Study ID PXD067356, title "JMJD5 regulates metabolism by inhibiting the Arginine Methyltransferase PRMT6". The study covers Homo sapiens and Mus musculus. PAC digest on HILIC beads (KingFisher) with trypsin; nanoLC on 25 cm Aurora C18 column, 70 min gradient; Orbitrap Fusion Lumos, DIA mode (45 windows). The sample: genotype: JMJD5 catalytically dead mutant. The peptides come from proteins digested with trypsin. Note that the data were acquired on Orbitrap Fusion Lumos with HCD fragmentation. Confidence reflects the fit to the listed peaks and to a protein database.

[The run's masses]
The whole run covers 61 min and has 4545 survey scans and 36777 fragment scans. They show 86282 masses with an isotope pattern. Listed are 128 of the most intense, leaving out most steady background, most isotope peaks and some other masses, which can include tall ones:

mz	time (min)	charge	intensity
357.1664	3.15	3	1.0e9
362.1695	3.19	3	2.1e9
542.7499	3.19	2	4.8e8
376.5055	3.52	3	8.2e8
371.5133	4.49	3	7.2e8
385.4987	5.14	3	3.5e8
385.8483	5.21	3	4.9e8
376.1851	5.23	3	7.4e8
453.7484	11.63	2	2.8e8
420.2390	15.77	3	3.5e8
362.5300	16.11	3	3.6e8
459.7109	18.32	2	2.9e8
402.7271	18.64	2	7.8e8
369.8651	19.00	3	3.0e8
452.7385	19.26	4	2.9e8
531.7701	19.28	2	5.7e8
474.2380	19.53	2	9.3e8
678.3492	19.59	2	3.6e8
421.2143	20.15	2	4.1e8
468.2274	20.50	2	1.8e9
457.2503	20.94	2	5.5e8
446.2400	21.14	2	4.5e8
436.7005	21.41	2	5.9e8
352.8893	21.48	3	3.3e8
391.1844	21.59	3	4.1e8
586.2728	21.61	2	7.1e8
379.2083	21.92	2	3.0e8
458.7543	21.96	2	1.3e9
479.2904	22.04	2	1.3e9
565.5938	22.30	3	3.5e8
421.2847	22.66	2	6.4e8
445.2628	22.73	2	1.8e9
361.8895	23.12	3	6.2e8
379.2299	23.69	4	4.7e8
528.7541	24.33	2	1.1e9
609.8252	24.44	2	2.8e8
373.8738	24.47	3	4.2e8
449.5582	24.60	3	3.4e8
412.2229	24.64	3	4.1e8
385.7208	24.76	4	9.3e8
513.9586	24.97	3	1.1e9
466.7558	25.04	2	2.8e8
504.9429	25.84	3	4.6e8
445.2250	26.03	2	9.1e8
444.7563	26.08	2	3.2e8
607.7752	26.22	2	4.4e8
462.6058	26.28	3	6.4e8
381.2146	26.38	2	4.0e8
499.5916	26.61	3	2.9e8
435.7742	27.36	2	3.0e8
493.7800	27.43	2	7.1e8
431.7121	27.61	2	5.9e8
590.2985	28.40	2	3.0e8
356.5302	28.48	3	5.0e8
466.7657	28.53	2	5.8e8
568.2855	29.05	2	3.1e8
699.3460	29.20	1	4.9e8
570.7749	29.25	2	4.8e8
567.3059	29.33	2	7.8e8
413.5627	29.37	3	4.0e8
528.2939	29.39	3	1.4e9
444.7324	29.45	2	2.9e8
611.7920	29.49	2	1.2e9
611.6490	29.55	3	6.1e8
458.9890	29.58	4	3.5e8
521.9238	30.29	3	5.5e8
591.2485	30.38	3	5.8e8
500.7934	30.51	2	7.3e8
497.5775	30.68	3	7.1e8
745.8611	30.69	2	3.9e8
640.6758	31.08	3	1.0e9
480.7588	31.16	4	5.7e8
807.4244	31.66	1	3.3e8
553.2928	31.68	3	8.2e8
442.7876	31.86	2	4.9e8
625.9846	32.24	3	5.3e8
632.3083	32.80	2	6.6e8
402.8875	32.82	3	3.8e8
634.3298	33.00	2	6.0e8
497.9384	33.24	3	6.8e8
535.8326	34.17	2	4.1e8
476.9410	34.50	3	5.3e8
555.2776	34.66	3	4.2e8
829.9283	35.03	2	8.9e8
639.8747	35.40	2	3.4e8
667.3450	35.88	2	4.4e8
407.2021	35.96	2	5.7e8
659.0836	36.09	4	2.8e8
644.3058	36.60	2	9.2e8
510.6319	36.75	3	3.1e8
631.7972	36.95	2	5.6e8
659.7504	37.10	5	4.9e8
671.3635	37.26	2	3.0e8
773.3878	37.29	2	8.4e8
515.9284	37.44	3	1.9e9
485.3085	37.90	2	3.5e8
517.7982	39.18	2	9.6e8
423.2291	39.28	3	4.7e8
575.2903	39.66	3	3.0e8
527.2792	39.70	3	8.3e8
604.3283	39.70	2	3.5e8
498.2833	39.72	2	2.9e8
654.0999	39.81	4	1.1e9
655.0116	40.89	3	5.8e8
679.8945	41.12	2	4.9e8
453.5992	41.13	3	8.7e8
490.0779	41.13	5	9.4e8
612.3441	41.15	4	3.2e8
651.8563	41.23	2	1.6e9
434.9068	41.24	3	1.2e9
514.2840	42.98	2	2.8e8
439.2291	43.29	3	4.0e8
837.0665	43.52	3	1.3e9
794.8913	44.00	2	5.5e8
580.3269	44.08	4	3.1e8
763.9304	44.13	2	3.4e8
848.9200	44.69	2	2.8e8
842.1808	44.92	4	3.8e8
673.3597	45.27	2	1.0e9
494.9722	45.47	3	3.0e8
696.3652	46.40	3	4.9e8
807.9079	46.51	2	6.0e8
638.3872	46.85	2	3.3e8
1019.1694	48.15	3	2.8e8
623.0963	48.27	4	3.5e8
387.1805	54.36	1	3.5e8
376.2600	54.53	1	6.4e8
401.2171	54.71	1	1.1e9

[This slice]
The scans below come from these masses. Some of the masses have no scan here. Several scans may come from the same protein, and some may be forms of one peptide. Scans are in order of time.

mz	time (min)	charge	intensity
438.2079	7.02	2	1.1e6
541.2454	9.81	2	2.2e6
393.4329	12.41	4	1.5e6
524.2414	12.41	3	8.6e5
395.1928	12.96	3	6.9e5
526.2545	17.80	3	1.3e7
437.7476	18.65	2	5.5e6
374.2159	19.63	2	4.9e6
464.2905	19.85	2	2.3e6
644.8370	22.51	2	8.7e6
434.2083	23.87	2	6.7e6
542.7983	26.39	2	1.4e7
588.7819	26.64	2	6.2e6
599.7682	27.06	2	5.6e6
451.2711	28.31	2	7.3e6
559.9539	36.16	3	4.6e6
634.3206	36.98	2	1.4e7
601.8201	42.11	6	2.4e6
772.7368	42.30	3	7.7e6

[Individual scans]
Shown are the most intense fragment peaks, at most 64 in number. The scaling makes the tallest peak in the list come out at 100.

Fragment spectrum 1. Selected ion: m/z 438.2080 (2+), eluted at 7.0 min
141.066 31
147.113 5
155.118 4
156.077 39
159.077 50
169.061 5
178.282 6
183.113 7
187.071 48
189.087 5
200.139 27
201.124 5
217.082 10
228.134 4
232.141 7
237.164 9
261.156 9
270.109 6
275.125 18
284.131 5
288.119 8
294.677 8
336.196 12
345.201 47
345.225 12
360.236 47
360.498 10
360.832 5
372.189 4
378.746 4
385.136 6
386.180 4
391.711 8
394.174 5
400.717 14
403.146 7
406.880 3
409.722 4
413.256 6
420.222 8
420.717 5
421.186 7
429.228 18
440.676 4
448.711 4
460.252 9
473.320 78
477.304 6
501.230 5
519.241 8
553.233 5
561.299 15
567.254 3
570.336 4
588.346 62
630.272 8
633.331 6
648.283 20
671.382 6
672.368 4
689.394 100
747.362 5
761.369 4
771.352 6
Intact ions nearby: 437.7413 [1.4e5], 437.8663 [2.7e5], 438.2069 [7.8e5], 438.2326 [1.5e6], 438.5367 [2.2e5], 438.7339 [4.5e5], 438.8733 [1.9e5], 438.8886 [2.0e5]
Possible sequences:
1. NLEEENK (probable, 85%)
2. another sequence or form (unlikely, 15%)
Peak labels: 147.11 is y1, 200.14 is a2, 228.13 is b2, 261.16 is y2, 372.19 is y3-H2O, 501.23 is y4-H2O, 519.24 is y4, 630.27 is y5-H2O, 648.28 is y5, 761.37 is y6
Probably mixed in: GETDIGRK (2+, m/z 438.23): 187.07 is b2, 288.12 is b3, 360.24 is y3, 403.15 is b4, 473.32 is y4, 588.35 is y5, 689.39 is y6

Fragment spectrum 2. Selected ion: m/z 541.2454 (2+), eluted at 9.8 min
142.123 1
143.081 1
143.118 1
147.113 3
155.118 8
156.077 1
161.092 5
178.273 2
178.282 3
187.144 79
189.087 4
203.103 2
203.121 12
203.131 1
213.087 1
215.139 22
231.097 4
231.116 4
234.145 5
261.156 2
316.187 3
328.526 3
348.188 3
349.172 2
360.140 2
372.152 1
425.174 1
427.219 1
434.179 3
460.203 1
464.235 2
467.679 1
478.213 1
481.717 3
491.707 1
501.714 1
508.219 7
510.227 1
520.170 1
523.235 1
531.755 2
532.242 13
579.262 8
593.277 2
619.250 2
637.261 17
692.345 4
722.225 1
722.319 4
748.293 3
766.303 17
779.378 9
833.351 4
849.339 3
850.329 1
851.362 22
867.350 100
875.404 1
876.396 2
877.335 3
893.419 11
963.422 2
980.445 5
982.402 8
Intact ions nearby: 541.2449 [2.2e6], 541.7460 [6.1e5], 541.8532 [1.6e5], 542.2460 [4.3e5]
Possible sequences:
1. TLTEEC[Carbamidomethyl]SNK (confident, 99%)
Peak labels: 147.11 is y1, 187.14 is a2, 203.10 is internal TE-CO, 213.09 is internal TE-H2O, 215.14 is b2, 231.10 is internal TE, 261.16 is y2, 316.19 is b3, 348.19 is y3, 360.14 is internal TEE, 425.17 is y7-H2O^2+, 427.22 is b4-H2O, 434.18 is y7^2+, 481.72 is y8-H2O^2+, 508.22 is y4, 520.17 is internal TEEC[Carbamidomethyl], 532.24 is precursor-H2O^2+, 619.25 is y5-H2O, 637.26 is y5, 748.29 is y6-H2O, 766.30 is y6, 849.34 is y7-H2O, 850.33 is y7-NH3, 867.35 is y7
Probably mixed in: VMEEESTEK (2+, m/z 541.24): 231.12 is b2, 464.24 is y4, 593.28 is y5, 722.32 is y6, 851.36 is y7, 982.40 is y8

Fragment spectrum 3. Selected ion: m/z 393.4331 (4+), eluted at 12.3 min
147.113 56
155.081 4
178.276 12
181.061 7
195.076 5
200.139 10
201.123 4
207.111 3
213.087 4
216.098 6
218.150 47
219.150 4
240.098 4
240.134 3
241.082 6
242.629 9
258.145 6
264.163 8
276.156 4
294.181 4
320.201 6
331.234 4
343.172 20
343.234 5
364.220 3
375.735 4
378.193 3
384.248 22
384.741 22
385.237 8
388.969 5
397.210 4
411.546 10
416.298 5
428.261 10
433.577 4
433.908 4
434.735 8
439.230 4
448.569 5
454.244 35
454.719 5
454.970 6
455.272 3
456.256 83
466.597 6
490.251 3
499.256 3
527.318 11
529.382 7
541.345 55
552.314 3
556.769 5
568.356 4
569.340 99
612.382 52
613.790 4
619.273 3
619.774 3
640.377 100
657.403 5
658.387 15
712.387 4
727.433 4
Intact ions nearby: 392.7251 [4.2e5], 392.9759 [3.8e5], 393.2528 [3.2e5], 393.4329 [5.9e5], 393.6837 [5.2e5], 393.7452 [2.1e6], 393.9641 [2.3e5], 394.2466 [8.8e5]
Possible sequences:
1. SQENDELRDAHEK (probable, 90%)
Peak labels: 147.11 is y1, 207.11 is y3^2+, 216.10 is b2, 242.63 is y4^2+, 258.15 is y2-H2O, 276.16 is y2, 378.19 is y6^2+, 434.74 is y7^2+, 490.25 is y8-H2O^2+, 499.26 is y8^2+, 556.77 is y9^2+, 613.79 is y10^2+

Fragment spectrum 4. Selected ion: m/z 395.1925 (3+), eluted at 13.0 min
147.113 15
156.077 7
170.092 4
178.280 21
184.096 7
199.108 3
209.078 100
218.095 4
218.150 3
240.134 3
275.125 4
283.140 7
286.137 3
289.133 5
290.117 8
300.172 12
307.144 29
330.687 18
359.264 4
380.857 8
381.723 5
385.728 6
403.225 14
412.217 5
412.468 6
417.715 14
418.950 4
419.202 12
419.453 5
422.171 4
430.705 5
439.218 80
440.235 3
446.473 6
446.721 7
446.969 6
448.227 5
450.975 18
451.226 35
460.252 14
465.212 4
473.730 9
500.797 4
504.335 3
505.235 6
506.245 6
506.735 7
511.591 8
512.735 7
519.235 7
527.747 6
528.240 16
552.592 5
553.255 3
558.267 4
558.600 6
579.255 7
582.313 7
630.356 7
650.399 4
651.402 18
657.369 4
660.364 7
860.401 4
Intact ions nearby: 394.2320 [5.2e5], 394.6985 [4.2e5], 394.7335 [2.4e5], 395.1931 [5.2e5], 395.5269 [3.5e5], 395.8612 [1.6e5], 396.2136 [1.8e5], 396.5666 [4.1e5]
Possible sequences:
1. [Carbamyl]-VRSGRYDC[Carbamidomethyl]K (probable, 85%)
2. another sequence or form (unlikely, 15%)
Peak labels: 147.11 is y1, 289.13 is y2-H2O, 290.12 is y2-NH3, 300.17 is b5^2+, 307.14 is y2, 422.17 is y3, 430.71 is b7-NH3^2+, 439.22 is b7^2+, 512.74 is y8-NH3^2+, 519.24 is b8^2+, 582.31 is b5-NH3, 860.40 is b7-NH3

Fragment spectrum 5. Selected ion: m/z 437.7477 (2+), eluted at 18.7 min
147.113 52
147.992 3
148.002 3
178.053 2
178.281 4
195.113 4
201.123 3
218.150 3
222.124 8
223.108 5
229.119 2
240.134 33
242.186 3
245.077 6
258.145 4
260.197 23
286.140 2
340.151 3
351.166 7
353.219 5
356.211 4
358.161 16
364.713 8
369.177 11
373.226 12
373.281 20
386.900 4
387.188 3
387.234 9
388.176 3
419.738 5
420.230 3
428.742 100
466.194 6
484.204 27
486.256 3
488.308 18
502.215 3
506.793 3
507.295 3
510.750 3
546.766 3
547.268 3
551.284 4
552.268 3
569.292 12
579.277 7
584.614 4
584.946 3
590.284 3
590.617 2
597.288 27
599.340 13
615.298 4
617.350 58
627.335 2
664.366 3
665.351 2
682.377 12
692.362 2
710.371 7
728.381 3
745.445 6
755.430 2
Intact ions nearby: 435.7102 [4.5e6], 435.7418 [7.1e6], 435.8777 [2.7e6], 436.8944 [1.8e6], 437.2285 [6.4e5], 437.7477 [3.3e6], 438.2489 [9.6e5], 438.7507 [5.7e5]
Possible sequences:
1. EKEDLLK (confident, 99%)
Peak labels: 147.11 is y1, 201.12 is internal DL-CO, 229.12 is internal DL, 240.13 is b2-H2O, 242.19 is y2-H2O, 245.08 is internal ED, 258.15 is b2, 260.20 is y2, 340.15 is internal EDL-H2O, 358.16 is internal EDL, 364.71 is y6-NH3^2+, 369.18 is b3-H2O, 373.23 is y6^2+, 373.28 is y3, 387.19 is b3, 428.74 is precursor-H2O^2+, 484.20 is b4-H2O, 486.26 is internal KEDL, 488.31 is y4, 502.22 is b4, 597.29 is b5-H2O, 599.34 is y5-H2O, 615.30 is b5, 617.35 is y5, 710.37 is b6-H2O, 728.38 is b6, 745.45 is y6

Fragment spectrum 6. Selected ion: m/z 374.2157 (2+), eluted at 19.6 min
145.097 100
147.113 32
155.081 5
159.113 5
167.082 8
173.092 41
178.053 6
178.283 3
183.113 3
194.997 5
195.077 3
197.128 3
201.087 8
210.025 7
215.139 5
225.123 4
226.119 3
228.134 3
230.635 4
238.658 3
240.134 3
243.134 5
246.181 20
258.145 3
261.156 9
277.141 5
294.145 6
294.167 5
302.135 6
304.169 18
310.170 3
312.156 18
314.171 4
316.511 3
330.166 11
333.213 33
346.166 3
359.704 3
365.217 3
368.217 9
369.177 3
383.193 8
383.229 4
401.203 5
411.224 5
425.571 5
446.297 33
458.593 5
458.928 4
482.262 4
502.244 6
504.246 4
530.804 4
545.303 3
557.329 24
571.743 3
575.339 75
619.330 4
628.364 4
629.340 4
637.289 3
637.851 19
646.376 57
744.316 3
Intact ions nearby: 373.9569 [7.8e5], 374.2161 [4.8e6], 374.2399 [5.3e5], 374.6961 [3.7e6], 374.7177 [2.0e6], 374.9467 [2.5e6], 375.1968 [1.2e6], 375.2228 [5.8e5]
Possible sequences:
1. TAELSVK (confident, 99%)
Peak labels: 145.10 is a2, 147.11 is y1, 155.08 is b2-H2O, 173.09 is b2, 201.09 is internal AE, 215.14 is y4-NH3^2+, 225.12 is internal EL-H2O, 243.13 is internal EL, 246.18 is y2, 302.14 is b3, 312.16 is internal ELS-H2O, 314.17 is internal AEL, 330.17 is internal ELS, 333.21 is y3, 401.20 is internal AELS, 446.30 is y4, 557.33 is y5-H2O, 575.34 is y5, 628.36 is y6-H2O, 646.38 is y6

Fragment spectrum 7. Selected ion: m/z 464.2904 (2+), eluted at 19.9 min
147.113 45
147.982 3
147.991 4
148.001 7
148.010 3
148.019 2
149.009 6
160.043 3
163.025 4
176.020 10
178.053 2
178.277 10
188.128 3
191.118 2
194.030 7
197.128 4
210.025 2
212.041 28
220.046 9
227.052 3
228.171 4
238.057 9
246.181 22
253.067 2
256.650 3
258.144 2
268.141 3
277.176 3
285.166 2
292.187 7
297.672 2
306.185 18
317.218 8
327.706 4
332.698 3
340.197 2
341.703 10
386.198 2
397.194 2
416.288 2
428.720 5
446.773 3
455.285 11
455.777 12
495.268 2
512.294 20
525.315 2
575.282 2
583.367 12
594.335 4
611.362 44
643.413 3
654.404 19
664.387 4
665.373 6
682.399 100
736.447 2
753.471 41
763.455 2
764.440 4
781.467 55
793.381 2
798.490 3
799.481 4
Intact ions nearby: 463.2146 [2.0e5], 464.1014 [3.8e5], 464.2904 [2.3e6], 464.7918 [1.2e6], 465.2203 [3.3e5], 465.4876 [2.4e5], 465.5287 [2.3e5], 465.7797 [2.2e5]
Possible sequences:
1. QRLNVAVK (confident, 99%)
Peak labels: 147.11 is y1, 228.17 is y2-H2O, 246.18 is y2, 256.65 is b4^2+, 268.14 is b2-NH3, 285.17 is b2, 297.67 is b5-NH3^2+, 306.19 is b5^2+, 317.22 is y3, 332.70 is b6-H2O^2+, 341.70 is b6^2+, 416.29 is y4, 455.29 is precursor-H2O^2+, 455.78 is precursor-NH3^2+, 495.27 is b4-NH3, 512.29 is b4, 583.37 is a5, 594.34 is b5-NH3, 611.36 is b5, 643.41 is y6, 654.40 is a6, 664.39 is b6-H2O, 665.37 is b6-NH3, 682.40 is b6, 753.47 is a7, 763.46 is b7-H2O, 764.44 is b7-NH3, 781.47 is b7

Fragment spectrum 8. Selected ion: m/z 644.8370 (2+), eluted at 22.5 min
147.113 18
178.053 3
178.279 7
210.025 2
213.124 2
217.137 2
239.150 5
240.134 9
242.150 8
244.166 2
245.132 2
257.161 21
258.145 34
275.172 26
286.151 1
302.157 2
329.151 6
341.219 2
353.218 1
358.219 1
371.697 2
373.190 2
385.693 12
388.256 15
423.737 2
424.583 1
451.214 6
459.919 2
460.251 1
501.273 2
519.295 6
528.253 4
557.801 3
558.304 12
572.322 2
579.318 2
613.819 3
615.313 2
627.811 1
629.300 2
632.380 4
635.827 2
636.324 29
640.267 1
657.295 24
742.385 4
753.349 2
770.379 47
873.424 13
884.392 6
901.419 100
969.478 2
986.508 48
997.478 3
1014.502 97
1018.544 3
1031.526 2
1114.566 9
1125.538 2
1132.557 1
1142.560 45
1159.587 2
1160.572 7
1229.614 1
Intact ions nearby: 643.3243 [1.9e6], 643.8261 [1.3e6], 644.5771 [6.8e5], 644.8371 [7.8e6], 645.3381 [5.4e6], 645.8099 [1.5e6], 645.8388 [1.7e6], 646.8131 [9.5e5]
Possible sequences:
1. RENQELMIQK (confident, 99%)
Peak labels: 147.11 is y1, 217.14 is internal LM-CO, 242.15 is internal IQ, 245.13 is internal LM, 257.16 is y2-H2O, 258.15 is y2-NH3, 275.17 is y2, 286.15 is b2, 329.15 is b5^2+, 358.22 is internal LMI, 373.19 is internal MIQ, 385.69 is b6^2+, 388.26 is y3, 451.21 is b7^2+, 519.30 is y4, 528.25 is b4, 629.30 is a5, 632.38 is y5, 635.83 is precursor-H2O^2+, 636.32 is precursor-NH3^2+, 640.27 is b5-NH3, 657.30 is b5, 742.39 is a6, 753.35 is b6-NH3, 770.38 is b6, 873.42 is a7, 884.39 is b7-NH3, 901.42 is b7, 986.51 is a8, 997.48 is b8-NH3, 1014.50 is b8, 1114.57 is y9-H2O, 1125.54 is b9-NH3, 1132.56 is y9, 1142.56 is b9

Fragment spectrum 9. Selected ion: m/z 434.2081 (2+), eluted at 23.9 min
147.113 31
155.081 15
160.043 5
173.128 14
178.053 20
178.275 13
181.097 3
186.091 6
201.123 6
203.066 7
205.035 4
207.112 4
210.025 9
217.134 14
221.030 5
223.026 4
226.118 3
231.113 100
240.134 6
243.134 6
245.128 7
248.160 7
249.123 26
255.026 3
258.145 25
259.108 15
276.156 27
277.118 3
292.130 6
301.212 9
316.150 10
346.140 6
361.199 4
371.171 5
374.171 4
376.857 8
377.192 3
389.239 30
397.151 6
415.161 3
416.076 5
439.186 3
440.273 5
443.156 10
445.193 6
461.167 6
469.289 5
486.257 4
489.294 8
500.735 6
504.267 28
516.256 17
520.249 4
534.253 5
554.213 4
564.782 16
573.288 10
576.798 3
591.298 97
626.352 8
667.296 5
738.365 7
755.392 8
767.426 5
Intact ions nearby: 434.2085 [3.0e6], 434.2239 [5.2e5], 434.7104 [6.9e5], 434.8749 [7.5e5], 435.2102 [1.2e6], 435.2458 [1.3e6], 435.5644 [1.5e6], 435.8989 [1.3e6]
Possible sequences:
1. EFSDLEK (confident, 98%)
Peak labels: 147.11 is y1, 203.07 is internal SD, 243.13 is internal LE, 249.12 is a2, 258.15 is y2-H2O, 259.11 is b2-H2O, 276.16 is y2, 277.12 is b2, 316.15 is internal SDL, 346.14 is b3-H2O, 389.24 is y3, 445.19 is internal SDLE, 461.17 is b4-H2O, 486.26 is y4-H2O, 504.27 is y4, 573.29 is y5-H2O, 591.30 is y5, 738.37 is y6

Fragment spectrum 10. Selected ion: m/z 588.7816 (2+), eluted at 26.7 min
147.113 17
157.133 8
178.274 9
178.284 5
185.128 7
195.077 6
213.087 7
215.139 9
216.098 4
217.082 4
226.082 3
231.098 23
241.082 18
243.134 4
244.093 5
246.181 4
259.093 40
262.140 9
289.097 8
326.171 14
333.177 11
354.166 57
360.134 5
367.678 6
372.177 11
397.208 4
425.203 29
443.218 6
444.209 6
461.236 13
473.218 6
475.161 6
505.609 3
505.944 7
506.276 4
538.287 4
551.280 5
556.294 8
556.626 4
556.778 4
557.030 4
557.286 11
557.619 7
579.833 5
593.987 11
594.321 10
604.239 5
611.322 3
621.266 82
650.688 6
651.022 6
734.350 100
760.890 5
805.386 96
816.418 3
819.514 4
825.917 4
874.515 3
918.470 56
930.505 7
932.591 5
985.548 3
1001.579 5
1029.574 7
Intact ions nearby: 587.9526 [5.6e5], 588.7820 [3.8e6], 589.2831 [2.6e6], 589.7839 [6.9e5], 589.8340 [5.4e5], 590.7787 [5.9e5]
Possible sequences:
1. EELALC[Carbamidomethyl]QADK (confident, 99%)
Peak labels: 147.11 is y1, 157.13 is internal LA-CO, 185.13 is internal LA, 215.14 is internal EL-CO, 231.10 is a2, 241.08 is b2-H2O, 243.13 is internal EL, 259.09 is b2, 262.14 is y2, 289.10 is internal C[Carbamidomethyl]Q, 333.18 is y3, 354.17 is b3-H2O, 360.13 is internal C[Carbamidomethyl]QA, 367.68 is y6^2+, 372.18 is b3, 425.20 is b4-H2O, 443.22 is b4, 444.21 is y4-NH3, 461.24 is y4, 473.22 is internal ALC[Carbamidomethyl]Q, 475.16 is internal C[Carbamidomethyl]QAD, 538.29 is b5-H2O, 556.29 is b5, 604.24 is y5-NH3, 621.27 is y5, 734.35 is y6, 805.39 is y7, 918.47 is y8

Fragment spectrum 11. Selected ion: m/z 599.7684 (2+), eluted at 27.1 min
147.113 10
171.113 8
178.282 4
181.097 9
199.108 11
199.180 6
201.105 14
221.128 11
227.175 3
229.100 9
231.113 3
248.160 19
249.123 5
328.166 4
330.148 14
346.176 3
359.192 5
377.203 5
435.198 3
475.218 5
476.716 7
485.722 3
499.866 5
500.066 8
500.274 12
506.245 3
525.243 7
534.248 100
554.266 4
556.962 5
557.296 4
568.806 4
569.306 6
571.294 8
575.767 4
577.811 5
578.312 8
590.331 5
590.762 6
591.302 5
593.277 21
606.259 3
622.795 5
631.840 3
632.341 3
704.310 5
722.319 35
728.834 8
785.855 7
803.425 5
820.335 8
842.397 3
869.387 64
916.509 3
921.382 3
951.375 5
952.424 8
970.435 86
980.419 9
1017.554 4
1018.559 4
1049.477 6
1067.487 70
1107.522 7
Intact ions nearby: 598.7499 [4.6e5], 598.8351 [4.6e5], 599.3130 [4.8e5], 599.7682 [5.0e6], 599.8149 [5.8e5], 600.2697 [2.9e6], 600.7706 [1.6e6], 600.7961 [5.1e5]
Possible sequences:
1. MPTFESEETK (confident, 99%)
Peak labels: 147.11 is y1, 171.11 is internal PT-CO, 181.10 is internal PT-H2O, 199.11 is internal PT, 201.11 is a2, 221.13 is internal TF-CO, 229.10 is b2, 231.11 is internal TF-H2O, 248.16 is y2, 249.12 is internal TF, 328.17 is internal PTF-H2O, 330.15 is b3, 346.18 is internal PTF, 359.19 is y3-H2O, 377.20 is y3, 435.20 is y7^2+, 475.22 is internal PTFE, 476.72 is y8-H2O^2+, 485.72 is y8^2+, 506.25 is y4, 525.24 is y9-H2O^2+, 534.25 is y9^2+, 590.76 is precursor-H2O^2+, 593.28 is y5, 606.26 is b5, 704.31 is y6-H2O, 722.32 is y6, 869.39 is y7, 951.38 is b8, 952.42 is y8-H2O, 970.44 is y8, 1049.48 is y9-H2O, 1067.49 is y9

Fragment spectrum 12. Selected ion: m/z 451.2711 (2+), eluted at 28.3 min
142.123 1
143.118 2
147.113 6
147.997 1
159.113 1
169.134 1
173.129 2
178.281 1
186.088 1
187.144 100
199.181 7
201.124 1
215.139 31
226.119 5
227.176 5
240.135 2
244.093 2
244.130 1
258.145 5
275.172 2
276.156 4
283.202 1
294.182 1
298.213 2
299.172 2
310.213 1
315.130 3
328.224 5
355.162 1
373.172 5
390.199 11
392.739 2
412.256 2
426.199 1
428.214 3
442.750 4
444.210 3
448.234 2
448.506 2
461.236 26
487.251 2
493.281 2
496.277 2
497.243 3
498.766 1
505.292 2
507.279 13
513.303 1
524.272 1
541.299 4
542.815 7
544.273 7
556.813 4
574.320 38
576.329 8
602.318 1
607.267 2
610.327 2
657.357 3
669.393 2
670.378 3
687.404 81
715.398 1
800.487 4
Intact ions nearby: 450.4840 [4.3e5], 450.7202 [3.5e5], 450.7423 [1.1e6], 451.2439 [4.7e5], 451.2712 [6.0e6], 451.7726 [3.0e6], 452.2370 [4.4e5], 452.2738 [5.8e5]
Possible sequences:
1. TLLLANEK (confident, 99%)
Peak labels: 147.11 is y1, 186.09 is internal AN, 187.14 is a2, 199.18 is internal LL-CO, 215.14 is b2, 227.18 is internal LL, 244.09 is internal NE, 258.15 is y2-H2O, 276.16 is y2, 298.21 is internal LLA, 299.17 is internal LAN, 310.21 is b3-H2O, 315.13 is internal ANE, 328.22 is b3, 373.17 is y3-NH3, 390.20 is y3, 412.26 is internal LLAN, 428.21 is internal LANE, 444.21 is y4-NH3, 461.24 is y4, 574.32 is y5, 669.39 is y6-H2O, 670.38 is y6-NH3, 687.40 is y6, 800.49 is y7

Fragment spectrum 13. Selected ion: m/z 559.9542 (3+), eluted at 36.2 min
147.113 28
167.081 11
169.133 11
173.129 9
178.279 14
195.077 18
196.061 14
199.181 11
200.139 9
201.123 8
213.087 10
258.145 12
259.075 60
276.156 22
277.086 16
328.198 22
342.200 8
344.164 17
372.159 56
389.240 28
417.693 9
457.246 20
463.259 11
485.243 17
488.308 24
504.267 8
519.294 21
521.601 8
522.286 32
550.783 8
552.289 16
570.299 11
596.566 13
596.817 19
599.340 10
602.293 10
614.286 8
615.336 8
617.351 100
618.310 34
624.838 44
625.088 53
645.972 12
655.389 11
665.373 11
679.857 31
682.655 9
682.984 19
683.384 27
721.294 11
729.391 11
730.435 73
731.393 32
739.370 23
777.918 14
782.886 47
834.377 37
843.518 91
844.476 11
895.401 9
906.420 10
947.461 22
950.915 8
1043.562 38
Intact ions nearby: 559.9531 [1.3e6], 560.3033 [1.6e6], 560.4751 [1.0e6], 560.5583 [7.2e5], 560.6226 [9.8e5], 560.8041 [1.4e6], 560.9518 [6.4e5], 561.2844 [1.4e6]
Possible sequences:
1. LSTRC[Carbamidomethyl]TDLLNDLEK (confident, 99%)
Peak labels: 147.11 is y1, 173.13 is a2, 201.12 is b2, 258.15 is y2-H2O, 276.16 is y2, 342.20 is internal DLL, 389.24 is y3, 417.69 is b7^2+, 504.27 is y4, 731.39 is y6, 739.37 is y12^2+, 782.89 is y13^2+, 834.38 is b7, 844.48 is y7, 947.46 is b8

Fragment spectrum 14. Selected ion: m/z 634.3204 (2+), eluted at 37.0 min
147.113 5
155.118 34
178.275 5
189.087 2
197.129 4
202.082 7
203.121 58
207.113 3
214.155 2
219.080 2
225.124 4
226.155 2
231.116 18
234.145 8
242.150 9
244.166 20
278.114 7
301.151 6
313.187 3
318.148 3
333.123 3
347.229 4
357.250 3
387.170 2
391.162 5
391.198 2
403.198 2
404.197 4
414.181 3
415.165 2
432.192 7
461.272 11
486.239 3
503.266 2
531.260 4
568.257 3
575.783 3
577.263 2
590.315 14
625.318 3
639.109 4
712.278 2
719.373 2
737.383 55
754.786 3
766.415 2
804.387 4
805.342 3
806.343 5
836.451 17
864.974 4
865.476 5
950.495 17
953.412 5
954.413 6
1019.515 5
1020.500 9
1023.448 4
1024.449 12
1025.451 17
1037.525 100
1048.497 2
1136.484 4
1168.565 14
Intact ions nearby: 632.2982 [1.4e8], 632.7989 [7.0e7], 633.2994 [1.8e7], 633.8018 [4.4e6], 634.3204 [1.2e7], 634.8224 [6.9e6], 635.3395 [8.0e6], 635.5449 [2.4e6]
Possible sequences:
1. VMSNVFENLSK (confident, 99%)
Peak labels: 147.11 is y1, 202.08 is internal SN, 203.12 is a2, 219.08 is internal MS, 231.12 is b2, 234.15 is y2, 301.15 is internal SNV, 318.15 is b3, 333.12 is internal MSN, 347.23 is y3, 391.16 is internal FEN, 404.20 is a4, 414.18 is b4-H2O, 415.17 is b4-NH3, 432.19 is b4, 461.27 is y4, 503.27 is a5, 531.26 is b5, 575.78 is y10-H2O^2+, 590.32 is y5, 625.32 is precursor-H2O^2+, 719.37 is y6-H2O, 737.38 is y6, 836.45 is y7, 950.50 is y8, 1019.52 is y9-H2O, 1020.50 is y9-NH3, 1037.53 is y9, 1168.57 is y10

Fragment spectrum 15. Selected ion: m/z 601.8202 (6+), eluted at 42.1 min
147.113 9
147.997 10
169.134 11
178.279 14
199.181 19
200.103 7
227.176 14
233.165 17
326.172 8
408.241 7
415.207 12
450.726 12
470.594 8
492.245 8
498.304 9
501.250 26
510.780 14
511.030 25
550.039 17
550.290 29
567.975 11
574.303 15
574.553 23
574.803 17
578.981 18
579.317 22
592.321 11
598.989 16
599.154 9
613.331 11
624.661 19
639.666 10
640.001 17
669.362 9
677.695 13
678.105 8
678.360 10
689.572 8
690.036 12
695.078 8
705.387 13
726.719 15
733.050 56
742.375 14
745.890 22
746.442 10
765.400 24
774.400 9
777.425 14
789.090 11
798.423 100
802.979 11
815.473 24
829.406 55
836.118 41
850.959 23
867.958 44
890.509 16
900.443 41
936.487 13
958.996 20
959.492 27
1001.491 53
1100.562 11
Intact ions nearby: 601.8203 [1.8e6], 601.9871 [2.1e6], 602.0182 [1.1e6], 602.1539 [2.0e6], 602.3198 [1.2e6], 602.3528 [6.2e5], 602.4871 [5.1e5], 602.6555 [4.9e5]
Possible sequences:
1. YTLRSHFDGVRALAFHPVEPVLVTASEDHTLK (probable, 90%)
Peak labels: 147.11 is y1, 326.17 is internal PVE, 415.21 is y7^2+, 450.73 is y8^2+, 470.59 is y13^3+, 492.25 is y9-H2O^2+, 498.30 is y4, 501.25 is y9^2+, 578.98 is b15^3+, 579.32 is b15^3+ isotope, 598.99 is precursor-NH3^6+, 599.15 is precursor-NH3^6+ isotope, 613.33 is y5, 624.66 is b16^3+, 690.04 is b18^3+, 705.39 is y13^2+, 733.05 is b19^3+, 742.38 is y6, 765.40 is b20^3+, 798.42 is b21^3+, 829.41 is y7, 836.12 is b22^3+, 867.96 is b15^2+, 900.44 is y8, 936.49 is b16^2+, 1001.49 is y9, 1100.56 is y10

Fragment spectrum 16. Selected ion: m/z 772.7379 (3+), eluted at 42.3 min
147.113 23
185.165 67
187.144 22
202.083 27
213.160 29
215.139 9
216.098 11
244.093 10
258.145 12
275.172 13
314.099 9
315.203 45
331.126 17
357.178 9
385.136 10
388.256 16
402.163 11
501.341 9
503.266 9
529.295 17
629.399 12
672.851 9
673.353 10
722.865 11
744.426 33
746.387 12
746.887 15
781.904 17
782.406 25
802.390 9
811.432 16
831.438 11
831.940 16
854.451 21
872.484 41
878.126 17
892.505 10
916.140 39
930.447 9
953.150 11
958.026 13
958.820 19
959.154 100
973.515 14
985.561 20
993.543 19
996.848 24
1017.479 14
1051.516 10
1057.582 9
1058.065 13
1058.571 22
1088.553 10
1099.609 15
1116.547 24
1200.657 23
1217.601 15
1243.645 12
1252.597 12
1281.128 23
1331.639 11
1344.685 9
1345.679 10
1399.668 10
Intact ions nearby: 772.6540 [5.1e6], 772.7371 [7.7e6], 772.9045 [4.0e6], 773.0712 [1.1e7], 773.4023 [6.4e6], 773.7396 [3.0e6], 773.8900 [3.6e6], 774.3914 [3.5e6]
Possible sequences:
1. SNEAMLRQSVTNLQDQLLQK (confident, 99%)
Peak labels: 147.11 is y1, 202.08 is b2, 216.10 is internal QS, 244.09 is internal NE, 258.15 is y2-NH3, 275.17 is y2, 314.10 is b3-NH3, 315.20 is y5^2+, 331.13 is b3, 357.18 is internal LQD, 385.14 is b4-NH3, 388.26 is y3, 402.16 is b4, 501.34 is y4, 529.30 is internal MLRQ, 629.40 is y5, 722.87 is b13^2+, 744.43 is y6, 802.39 is b7, 872.48 is y7, 892.51 is y15^2+, 930.45 is b8, 958.03 is y16^2+, 985.56 is y8, 993.54 is y17^2+, 1017.48 is b9, 1058.07 is y18^2+, 1058.57 is y18^2+ isotope, 1088.55 is a10, 1099.61 is y9, 1116.55 is b10, 1200.66 is y10, 1217.60 is b11, 1331.64 is b12

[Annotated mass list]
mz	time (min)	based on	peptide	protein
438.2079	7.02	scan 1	NLEEENK	CNTLN (or a close relative)
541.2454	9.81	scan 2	TLTEEC[Carbamidomethyl]SNK	CNTLN
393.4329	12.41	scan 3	SQENDELRDAHEK	CNTLN
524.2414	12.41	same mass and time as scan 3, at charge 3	SQENDELRDAHEK	CNTLN
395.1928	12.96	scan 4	[Carbamyl]-VRSGRYDC[Carbamidomethyl]K	CNTLN
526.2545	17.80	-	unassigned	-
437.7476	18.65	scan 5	EKEDLLK	CNTLN (or a close relative)
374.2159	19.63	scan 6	TAELSVK	CNTLN
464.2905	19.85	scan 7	QRLNVAVK	CNTLN
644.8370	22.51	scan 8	RENQELMIQK	CNTLN
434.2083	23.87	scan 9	EFSDLEK	CNTLN
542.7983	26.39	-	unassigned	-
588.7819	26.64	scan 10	EELALC[Carbamidomethyl]QADK	CNTLN
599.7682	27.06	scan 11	MPTFESEETK	STRN3
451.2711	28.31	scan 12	TLLLANEK	CNTLN
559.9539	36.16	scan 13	LSTRC[Carbamidomethyl]TDLLNDLEK	CNTLN
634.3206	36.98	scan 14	VMSNVFENLSK	CNTLN
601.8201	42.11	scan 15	YTLRSHFDGVRALAFHPVEPVLVTASEDHTLK	STRN3
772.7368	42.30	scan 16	SNEAMLRQSVTNLQDQLLQK	CNTLN

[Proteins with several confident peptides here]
- Scans 1, 2, 3, 4, 5, 6, 7, 8, 9, 10, 12, 13, 14 and 16: 14 peptides of Centlein (CNTLN, Q9NXG0). These scans cover residues 114-123, 207-213, 242-248, 250-263, 396-415, 549-561, 620-629, 814-822, 852-862, 1004-1010, 1050-1056, 1180-1188, 1197-1204 and 1269-1276 of its 1405 residues. 2 of the peptides could also come from a close relative.
- Scans 11 and 15: 2 peptides of Striatin-3 (STRN3, Q13033). These scans cover residues 148-157 and 474-505 of its 797 residues.